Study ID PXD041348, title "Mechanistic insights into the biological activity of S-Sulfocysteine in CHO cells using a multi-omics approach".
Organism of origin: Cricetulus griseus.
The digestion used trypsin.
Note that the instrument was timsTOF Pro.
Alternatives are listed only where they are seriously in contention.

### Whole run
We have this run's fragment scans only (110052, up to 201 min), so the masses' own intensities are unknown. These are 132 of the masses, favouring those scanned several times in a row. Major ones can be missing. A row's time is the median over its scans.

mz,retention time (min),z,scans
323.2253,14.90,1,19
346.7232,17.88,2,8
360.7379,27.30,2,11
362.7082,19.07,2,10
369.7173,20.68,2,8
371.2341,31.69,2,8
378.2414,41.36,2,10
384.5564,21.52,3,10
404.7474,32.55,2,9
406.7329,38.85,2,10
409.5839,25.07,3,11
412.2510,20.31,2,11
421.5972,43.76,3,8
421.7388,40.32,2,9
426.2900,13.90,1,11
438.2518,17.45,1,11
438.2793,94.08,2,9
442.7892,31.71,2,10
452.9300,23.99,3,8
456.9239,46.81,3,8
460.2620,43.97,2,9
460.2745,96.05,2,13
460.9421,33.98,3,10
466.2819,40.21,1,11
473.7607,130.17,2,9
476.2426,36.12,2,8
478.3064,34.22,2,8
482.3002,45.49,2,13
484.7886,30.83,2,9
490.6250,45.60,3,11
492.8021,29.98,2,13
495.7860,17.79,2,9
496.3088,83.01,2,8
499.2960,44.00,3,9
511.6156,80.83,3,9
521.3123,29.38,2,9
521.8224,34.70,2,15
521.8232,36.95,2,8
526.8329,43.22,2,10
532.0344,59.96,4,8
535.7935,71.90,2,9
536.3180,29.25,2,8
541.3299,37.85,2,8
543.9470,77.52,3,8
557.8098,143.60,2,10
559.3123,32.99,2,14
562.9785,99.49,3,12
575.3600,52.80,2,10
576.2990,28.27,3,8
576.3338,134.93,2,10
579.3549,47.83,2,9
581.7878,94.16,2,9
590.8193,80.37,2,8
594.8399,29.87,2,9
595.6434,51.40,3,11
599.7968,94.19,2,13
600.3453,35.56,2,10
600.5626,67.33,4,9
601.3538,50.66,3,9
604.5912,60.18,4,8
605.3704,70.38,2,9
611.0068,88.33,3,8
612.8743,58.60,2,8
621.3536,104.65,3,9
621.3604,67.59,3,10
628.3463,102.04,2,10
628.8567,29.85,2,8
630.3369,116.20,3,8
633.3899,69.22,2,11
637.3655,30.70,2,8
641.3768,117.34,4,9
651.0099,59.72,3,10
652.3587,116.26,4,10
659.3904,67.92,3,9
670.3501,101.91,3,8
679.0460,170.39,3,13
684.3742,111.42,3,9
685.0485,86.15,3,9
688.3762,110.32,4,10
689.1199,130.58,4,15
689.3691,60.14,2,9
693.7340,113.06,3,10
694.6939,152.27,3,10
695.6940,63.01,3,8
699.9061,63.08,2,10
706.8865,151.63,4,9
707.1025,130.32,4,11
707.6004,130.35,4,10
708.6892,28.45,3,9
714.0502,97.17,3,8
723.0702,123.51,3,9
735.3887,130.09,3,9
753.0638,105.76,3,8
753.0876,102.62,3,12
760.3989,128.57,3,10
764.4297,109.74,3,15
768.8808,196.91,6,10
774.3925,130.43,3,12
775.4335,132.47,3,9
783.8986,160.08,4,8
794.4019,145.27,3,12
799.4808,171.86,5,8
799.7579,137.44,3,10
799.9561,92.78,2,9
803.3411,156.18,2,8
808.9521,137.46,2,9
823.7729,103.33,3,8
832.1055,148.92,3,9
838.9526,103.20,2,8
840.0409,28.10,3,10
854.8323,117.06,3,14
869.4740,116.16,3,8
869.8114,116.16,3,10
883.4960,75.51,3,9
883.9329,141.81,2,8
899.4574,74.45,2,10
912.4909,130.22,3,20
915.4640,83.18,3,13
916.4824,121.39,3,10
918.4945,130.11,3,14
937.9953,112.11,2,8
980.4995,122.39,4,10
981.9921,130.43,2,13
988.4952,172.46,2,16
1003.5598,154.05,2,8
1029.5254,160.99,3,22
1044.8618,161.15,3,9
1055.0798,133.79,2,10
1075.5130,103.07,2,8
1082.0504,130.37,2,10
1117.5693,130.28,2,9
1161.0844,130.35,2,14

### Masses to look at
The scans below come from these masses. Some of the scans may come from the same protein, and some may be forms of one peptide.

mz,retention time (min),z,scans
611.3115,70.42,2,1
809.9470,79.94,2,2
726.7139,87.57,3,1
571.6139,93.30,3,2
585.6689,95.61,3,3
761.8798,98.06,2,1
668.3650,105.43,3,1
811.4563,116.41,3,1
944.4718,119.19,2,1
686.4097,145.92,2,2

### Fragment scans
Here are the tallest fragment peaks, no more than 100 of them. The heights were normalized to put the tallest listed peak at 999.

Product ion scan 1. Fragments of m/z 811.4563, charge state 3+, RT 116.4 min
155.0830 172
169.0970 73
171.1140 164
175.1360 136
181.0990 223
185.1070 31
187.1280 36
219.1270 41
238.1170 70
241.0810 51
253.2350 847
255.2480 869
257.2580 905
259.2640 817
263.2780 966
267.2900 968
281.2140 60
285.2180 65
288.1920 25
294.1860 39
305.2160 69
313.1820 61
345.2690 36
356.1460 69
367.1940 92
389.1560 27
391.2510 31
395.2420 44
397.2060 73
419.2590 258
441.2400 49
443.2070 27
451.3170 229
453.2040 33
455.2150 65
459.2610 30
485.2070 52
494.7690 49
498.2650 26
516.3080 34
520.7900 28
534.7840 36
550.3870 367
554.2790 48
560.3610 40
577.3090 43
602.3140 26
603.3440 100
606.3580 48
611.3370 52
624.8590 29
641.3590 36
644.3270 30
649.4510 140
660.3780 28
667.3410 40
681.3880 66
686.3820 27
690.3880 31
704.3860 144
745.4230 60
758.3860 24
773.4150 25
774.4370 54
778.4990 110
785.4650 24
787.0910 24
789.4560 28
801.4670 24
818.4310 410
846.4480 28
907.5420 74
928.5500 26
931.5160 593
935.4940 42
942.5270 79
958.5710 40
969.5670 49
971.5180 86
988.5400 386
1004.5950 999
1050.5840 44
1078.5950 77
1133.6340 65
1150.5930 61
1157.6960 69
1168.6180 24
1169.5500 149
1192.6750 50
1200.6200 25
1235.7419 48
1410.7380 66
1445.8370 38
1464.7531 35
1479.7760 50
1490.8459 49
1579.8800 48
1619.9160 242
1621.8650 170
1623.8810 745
Matched peaks: y(1) +K[+304.2071] = 451.32 | y(2) +V = 550.39 | y(3) +V = 649.45 | y(4) +E = 778.50 | y(5) +E = 907.54 | y(6) +P = 1004.60 | y(7) +E = 1133.63 | b(1) +[+304.2071]-N = 419.26 | b(2) +P = 516.31 | b(3) +S = 603.34 | b(4) +T = 704.39 | b(5) +N = 818.43 | b(6) +L = 931.52 | b(7) +G = 988.54 | b(4)-18 = 686.38 | b(7)-17 = 971.52 | b(9)-18 = 1168.62 | b(11)-18 = 1410.74 | int. EPE = 356.15 | int. PEEV = 455.22 | int. PEEVV = 554.28 | whole tag = 305.22
Top candidate: [+304.2071]-NPSTNLGPTLEPEEVVK[+304.2071] [very high]
From: Estradiol 17-beta-dehydrogenase 11 (Hsd17b11, A0A3L7INX4)

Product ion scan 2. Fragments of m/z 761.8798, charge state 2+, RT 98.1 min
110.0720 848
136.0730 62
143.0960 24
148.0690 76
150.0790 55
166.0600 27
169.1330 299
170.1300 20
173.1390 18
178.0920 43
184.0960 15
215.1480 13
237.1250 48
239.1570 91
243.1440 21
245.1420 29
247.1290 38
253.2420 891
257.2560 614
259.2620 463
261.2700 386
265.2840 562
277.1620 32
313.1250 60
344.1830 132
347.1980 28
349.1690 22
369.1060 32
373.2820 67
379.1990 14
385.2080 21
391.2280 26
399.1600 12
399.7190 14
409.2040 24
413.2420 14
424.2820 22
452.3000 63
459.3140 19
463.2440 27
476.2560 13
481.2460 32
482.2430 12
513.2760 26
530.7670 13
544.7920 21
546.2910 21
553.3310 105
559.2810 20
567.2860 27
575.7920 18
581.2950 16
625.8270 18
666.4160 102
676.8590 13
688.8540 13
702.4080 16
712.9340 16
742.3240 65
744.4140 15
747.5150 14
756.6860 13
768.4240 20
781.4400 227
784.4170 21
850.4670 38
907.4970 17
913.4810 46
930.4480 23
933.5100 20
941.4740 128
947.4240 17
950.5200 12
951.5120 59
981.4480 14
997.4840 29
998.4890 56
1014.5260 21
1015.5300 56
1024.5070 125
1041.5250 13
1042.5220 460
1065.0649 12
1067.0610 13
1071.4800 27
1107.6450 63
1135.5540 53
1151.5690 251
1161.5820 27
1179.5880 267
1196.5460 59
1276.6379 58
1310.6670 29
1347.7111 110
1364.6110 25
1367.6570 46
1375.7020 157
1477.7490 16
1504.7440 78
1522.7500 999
Matched peaks: y(2) +VE = 247.13 | y(3) +P = 344.18 | y(4) +H = 481.25 | y(6) +C[+57.0215]T = 742.32 | y(9) +TLD = 1071.48 | b(2) +[+304.2071]-FT = 553.33 | b(3) +L = 666.42 | b(4) +D = 781.44 | b(5) +C[+57.0215] = 941.47 | b(6) +T = 1042.52 | b(7) +H = 1179.59 | b(8) +P = 1276.64 | b(9) +V = 1375.70 | b(6)-18 = 1024.51 | b(7)-18 = 1161.58 | b(7)-18^2 = 581.30 | a(5) = 913.48 | a(6) = 1014.53 | a(9) = 1347.71 | prec = 1522.75 | imm H = 110.07
Top candidate: [+304.2071]-FTLDC[+57.0215]THPVE [very high]
From: Large ribosomal subunit protein eL22 (Rpl22, A0A3L7IA10)

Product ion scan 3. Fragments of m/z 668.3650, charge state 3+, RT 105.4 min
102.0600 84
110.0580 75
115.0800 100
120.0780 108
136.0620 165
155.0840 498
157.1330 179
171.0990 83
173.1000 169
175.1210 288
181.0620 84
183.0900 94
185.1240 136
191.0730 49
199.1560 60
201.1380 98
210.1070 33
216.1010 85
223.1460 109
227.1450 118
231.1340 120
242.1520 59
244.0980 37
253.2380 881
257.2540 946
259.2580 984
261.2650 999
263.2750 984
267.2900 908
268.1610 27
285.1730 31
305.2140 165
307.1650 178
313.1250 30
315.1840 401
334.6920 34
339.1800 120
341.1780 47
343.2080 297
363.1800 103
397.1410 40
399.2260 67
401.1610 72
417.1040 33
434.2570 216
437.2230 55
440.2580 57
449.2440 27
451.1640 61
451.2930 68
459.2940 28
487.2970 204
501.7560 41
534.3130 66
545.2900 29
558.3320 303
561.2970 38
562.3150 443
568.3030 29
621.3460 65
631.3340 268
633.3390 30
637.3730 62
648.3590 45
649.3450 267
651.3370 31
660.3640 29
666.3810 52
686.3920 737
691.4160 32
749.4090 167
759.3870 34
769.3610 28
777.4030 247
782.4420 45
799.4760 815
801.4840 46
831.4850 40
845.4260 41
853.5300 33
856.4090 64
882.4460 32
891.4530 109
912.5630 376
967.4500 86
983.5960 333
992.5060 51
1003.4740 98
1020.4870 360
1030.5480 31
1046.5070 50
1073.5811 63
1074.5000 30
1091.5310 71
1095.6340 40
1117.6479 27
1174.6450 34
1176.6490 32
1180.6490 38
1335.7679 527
Matched peaks: y(1) +R = 175.12 | y(4) +IQA = 487.30 | y(5) +A = 558.33 | y(6) +Q = 686.39 | y(7) +L = 799.48 | y(8) +L = 912.56 | y(9) +A = 983.60 | b(1) +[+304.2071]-E = 434.26 | b(2) +Q = 562.32 | b(3) +S = 649.35 | b(4) +Q = 777.40 | b(5) +N = 891.45 | b(6) +E = 1020.49 | b(7) +A = 1091.53 | y(7)-17 = 782.44 | b(2)-17 = 545.29 | b(3)-18 = 631.33 | b(4)-18 = 759.39 | b(6)-17 = 1003.47 | b(7)-17 = 1074.50 | a(2) = 534.31 | a(3) = 621.35 | a(4) = 749.41 | whole tag = 305.21
Top candidate: [+304.2071]-EQSQNEALLQAIQAR [very high]
From: Tetratricopeptide repeat protein 4 (I79_000996, G3GTL1)

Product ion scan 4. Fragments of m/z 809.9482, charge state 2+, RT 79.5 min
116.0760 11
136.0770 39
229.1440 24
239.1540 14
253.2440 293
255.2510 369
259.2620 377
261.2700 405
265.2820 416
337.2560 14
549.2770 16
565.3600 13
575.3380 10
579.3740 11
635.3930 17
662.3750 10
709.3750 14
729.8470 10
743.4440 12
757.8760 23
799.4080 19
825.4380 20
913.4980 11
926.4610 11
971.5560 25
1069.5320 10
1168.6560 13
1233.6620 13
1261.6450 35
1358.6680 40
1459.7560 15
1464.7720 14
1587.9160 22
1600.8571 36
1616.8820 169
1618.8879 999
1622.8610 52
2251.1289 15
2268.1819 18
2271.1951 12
Matched peaks: y(2) +NK[+304.2071] = 565.36 | b(2) +[+304.2071]-DE = 549.28 | b(3) +I = 662.38 | b(4) +Y = 825.44 | prec = 1618.89 | imm Y = 136.08
Top candidate: [+304.2071]-DEIYSAANK[+304.2071] [high]
From: Estradiol 17-beta-dehydrogenase 11 (Hsd17b11, A0A3L7INX4)

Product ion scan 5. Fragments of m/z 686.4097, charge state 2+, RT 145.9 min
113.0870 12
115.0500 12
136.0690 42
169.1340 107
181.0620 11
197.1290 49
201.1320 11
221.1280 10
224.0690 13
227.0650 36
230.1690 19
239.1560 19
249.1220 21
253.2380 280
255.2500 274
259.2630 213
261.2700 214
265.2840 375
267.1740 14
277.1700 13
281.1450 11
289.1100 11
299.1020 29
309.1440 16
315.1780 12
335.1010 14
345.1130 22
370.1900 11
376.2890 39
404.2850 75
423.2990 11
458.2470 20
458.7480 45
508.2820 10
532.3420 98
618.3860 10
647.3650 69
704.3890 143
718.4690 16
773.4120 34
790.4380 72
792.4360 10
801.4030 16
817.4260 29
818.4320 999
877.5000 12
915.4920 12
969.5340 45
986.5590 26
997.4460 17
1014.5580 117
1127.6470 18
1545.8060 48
Matched peaks: b(1) +[+304.2071]-V = 404.29 | b(2) +Q = 532.34 | b(3) +D = 647.37 | b(4) +G = 704.39 | b(5) +N = 818.43 | b(6) +P = 915.49 | b(7) +V = 1014.56 | b(8) +I = 1127.65 | b(5)-17 = 801.40 | a(1) = 376.29 | a(5) = 790.44 | a(7) = 986.56 | int. PV-28 = 169.13 | int. PV = 197.13 | int. PVIL = 423.30
Top candidate: [+304.2071]-VQDGNPVILL [very high]
From: Aladin (Aaas, G3HV48)

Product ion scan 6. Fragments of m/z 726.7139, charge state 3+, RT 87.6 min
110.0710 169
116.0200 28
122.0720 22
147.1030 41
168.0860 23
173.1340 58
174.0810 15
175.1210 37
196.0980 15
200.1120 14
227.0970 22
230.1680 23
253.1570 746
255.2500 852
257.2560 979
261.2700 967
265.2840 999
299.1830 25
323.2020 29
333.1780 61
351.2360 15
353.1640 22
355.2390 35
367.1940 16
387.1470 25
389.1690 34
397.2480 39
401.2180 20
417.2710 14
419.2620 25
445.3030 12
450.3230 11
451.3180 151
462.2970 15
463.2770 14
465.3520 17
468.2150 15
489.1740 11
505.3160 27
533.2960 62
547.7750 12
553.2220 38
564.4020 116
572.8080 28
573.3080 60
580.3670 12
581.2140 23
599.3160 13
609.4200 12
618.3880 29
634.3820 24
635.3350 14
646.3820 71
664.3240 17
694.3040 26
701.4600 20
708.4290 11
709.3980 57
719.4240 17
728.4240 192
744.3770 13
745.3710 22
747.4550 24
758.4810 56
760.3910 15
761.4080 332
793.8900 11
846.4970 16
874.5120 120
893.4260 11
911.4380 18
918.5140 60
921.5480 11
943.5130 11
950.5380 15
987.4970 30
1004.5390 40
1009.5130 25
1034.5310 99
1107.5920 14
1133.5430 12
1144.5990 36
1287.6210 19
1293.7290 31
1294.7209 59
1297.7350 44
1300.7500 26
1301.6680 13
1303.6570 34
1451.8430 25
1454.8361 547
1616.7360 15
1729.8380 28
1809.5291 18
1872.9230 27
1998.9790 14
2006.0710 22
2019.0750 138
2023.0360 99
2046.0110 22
Matched peaks: y(1) +K[+304.2071] = 451.32 | y(2) +L = 564.40 | y(3) +H = 701.46 | y(3)^2 = 351.24 | y(4) +G = 758.48 | y(5) +C[+57.0215] = 918.51 | y(7) +PE = 1144.60 | y(7)^2 = 572.81 | b(1) +[+304.2071]-N = 419.26 | b(2) +N = 533.30 | b(3) +I = 646.38 | b(4) +D = 761.41 | b(6) +IC[+57.0215] = 1034.53 | y(8)-17 = 1287.62 | b(4)-17 = 744.38 | a(3) = 618.39 | imm H = 110.07
Top candidate: [+304.2071]-NNIDIC[+57.0215]PEC[+57.0215]GHLK[+304.2071] [very high]
From: Large ribosomal subunit protein bL32m (Mrpl32, A0A8C2MA28)

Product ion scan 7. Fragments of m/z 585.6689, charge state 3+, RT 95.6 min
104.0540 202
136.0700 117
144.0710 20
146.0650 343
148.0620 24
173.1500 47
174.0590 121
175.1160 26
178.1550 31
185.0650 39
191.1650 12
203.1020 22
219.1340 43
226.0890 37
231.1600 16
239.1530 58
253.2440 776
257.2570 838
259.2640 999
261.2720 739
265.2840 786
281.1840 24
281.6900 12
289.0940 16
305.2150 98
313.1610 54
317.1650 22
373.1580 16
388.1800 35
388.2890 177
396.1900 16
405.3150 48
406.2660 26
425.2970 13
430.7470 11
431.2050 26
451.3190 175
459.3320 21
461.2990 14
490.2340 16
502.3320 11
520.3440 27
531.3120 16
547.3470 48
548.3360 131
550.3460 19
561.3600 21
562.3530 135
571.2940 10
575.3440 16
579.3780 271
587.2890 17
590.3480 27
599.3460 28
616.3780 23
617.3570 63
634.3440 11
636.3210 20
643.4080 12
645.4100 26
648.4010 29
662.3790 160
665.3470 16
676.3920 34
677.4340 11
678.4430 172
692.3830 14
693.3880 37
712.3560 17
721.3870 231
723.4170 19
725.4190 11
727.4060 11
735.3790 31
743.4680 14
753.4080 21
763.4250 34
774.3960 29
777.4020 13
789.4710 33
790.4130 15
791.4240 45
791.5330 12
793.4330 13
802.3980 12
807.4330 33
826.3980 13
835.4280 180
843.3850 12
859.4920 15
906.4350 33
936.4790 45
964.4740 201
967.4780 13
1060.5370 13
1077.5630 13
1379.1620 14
Matched peaks: y(1) +K[+304.2071] = 451.32 | y(2) +Q = 579.38 | y(3) +V = 678.44 | y(4) +L = 791.53 | b(1) +[+42.0106]-M = 174.06 | b(3) +DK[+304.2071] = 721.39 | b(4) +N = 835.43 | b(5) +E = 964.47 | b(6) +L = 1077.56 | y(2)-17 = 562.35 | b(6)-17 = 1060.54 | a(1) = 146.07 | a(3) = 693.39 | a(4) = 807.43 | a(5) = 936.48 | int. DK[+304.2071]N = 662.38 | int. K[+304.2071]NE = 676.39 | int. DK[+304.2071]NE = 791.42 | imm M = 104.05 | whole tag = 305.22
Top candidate: [+42.0106]-MDK[+304.2071]NELVQK[+304.2071] [very high]
From: 14-3-3 protein zeta/delta (Ywhaz, G3HKZ1)

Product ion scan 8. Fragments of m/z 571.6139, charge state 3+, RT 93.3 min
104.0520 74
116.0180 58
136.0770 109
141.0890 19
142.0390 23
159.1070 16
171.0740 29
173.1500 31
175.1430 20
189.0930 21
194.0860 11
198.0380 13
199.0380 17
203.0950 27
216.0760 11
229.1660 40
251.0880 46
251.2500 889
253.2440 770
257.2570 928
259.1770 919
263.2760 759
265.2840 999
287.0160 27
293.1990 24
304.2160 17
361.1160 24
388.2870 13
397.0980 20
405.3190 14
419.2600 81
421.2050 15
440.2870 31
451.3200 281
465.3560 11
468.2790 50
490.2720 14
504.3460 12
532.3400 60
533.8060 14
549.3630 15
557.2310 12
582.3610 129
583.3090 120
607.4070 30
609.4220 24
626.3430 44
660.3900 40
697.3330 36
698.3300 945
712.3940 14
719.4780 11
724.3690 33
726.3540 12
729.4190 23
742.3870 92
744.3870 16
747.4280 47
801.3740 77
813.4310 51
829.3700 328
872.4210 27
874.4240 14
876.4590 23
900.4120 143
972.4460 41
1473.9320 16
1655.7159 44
Matched peaks: y(1) +K[+304.2071] = 451.32 | y(2) +M = 582.36 | y(3) +C[+57.0215] = 742.39 | y(4) +A = 813.43 | b(1) +[+304.2071]-Y = 468.28 | b(2) +D = 583.31 | b(3) +D = 698.33 | b(4) +M = 829.37 | b(5) +A = 900.41 | a(1) = 440.29 | a(4) = 801.37 | a(5) = 872.42 | imm M = 104.05 | imm Y = 136.08
Top candidate: [+304.2071]-YDDMAAC[+57.0215]MK[+304.2071] [very high]
From: 14-3-3 protein zeta/delta (Ywhaz, G3HKZ1)

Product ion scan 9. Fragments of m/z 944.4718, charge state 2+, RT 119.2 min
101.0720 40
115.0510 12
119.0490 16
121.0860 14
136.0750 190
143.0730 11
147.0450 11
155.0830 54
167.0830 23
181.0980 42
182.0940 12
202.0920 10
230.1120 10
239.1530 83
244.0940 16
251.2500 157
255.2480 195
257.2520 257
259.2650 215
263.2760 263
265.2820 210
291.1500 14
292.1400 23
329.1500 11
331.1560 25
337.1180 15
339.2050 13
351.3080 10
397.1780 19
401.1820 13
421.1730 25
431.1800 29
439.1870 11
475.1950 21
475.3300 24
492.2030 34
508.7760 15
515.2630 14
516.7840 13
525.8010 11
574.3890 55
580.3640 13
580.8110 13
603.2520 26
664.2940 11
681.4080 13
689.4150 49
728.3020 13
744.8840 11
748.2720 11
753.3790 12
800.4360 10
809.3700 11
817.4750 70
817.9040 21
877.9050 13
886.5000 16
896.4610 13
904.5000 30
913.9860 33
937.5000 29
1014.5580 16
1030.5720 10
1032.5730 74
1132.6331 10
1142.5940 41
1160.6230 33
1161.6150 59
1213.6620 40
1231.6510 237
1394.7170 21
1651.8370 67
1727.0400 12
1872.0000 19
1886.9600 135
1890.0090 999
Matched peaks: b(3) +[+304.2071]-GIV = 574.39 | b(4) +D = 689.42 | b(5) +Q = 817.48 | b(6) +S = 904.50 | b(7) +Q = 1032.57 | b(8) +Q = 1160.62 | b(9) +A = 1231.65 | b(10) +Y = 1394.72 | b(12) +QE = 1651.84 | b(5)-17 = 800.44 | b(6)-18 = 886.50 | b(7)-18 = 1014.56 | b(8)-18 = 1142.59 | b(9)-18 = 1213.66 | a(8) = 1132.63 | int. YQE = 421.17 | imm Q = 101.07 | imm Y = 136.08
Top candidate: [+304.2071]-GIVDQSQQAYQEAF [very high]
From: 14-3-3 protein zeta/delta (Ywhaz, G3HKZ1)

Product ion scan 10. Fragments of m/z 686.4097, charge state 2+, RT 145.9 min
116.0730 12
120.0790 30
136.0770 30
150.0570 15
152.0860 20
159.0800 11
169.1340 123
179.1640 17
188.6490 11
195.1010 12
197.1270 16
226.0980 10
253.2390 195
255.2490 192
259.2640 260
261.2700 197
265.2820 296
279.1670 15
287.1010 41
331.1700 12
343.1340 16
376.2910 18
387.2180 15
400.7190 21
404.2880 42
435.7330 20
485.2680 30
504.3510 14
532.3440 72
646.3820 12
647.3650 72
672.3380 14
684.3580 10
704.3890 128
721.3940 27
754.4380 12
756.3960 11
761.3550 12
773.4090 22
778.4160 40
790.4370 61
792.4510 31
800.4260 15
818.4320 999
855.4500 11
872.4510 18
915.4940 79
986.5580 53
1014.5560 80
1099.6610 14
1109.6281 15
The same precursor as scan 5 and at about the same time. Shared peaks include that scan's b(1), b(2), b(3), b(4), b(5), b(6) and b(7).
Matched peaks: b(1) +[+304.2071]-V = 404.29 | b(2) +Q = 532.34 | b(3) +D = 647.37 | b(4) +G = 704.39 | b(5) +N = 818.43 | b(6) +P = 915.49 | b(7) +V = 1014.56 | b(5)-18 = 800.43 | b(8)-18 = 1109.63 | a(1) = 376.29 | a(2) = 504.35 | a(5) = 790.44 | a(7) = 986.56 | int. PV-28 = 169.13 | int. PV = 197.13 | int. DGN = 287.10
Top candidate: [+304.2071]-VQDGNPVILL [very high]
From: Aladin (Aaas, G3HV48)

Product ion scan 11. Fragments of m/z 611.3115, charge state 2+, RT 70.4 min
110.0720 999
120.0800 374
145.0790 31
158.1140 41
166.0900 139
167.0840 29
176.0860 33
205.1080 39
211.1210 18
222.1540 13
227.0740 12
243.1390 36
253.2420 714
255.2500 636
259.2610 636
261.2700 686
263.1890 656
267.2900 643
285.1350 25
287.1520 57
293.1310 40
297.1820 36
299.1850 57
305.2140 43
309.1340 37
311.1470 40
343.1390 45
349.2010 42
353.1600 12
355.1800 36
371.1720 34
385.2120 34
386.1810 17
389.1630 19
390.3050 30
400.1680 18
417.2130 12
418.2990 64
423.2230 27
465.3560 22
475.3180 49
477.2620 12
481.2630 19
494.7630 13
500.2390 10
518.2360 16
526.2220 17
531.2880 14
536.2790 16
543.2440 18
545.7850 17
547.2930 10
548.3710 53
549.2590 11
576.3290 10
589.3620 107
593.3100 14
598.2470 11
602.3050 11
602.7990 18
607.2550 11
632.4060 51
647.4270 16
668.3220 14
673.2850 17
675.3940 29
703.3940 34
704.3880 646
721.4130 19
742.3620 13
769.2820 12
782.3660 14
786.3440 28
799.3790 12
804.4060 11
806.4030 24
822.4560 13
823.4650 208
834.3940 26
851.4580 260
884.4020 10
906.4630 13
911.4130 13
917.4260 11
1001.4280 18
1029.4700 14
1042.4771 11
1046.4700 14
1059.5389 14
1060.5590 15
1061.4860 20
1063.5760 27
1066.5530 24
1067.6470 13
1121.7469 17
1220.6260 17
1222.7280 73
Matched peaks: -
Top candidate: not identified

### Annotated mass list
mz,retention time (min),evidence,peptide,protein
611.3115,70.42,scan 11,unknown,-
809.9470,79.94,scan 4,[+304.2071]-DEIYSAANK[+304.2071],Hsd17b11
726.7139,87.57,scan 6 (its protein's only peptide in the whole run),[+304.2071]-NNIDIC[+57.0215]PEC[+57.0215]GHLK[+304.2071],Mrpl32 (rests on one peptide)
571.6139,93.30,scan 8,[+304.2071]-YDDMAAC[+57.0215]MK[+304.2071],Ywhaz
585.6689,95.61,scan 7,[+42.0106]-MDK[+304.2071]NELVQK[+304.2071],Ywhaz
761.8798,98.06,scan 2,[+304.2071]-FTLDC[+57.0215]THPVE,Rpl22
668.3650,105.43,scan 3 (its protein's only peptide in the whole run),[+304.2071]-EQSQNEALLQAIQAR,Tetratricopeptide repeat protein 4 (G3GTL1) (rests on one peptide)
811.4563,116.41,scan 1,[+304.2071]-NPSTNLGPTLEPEEVVK[+304.2071],Hsd17b11
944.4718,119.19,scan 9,[+304.2071]-GIVDQSQQAYQEAF,Ywhaz
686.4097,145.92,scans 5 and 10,[+304.2071]-VQDGNPVILL,Aaas

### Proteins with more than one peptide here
- Scans 1 and 4: 2 peptides of Estradiol 17-beta-dehydrogenase 11 (Hsd17b11, A0A3L7INX4). These scans cover residues 98-106 and 228-244 of its 298 residues.
- Scans 7, 8 and 9: 3 peptides of 14-3-3 protein zeta/delta (Ywhaz, G3HKZ1). These scans cover residues 1-9, 19-27 and 140-153 of its 245 residues.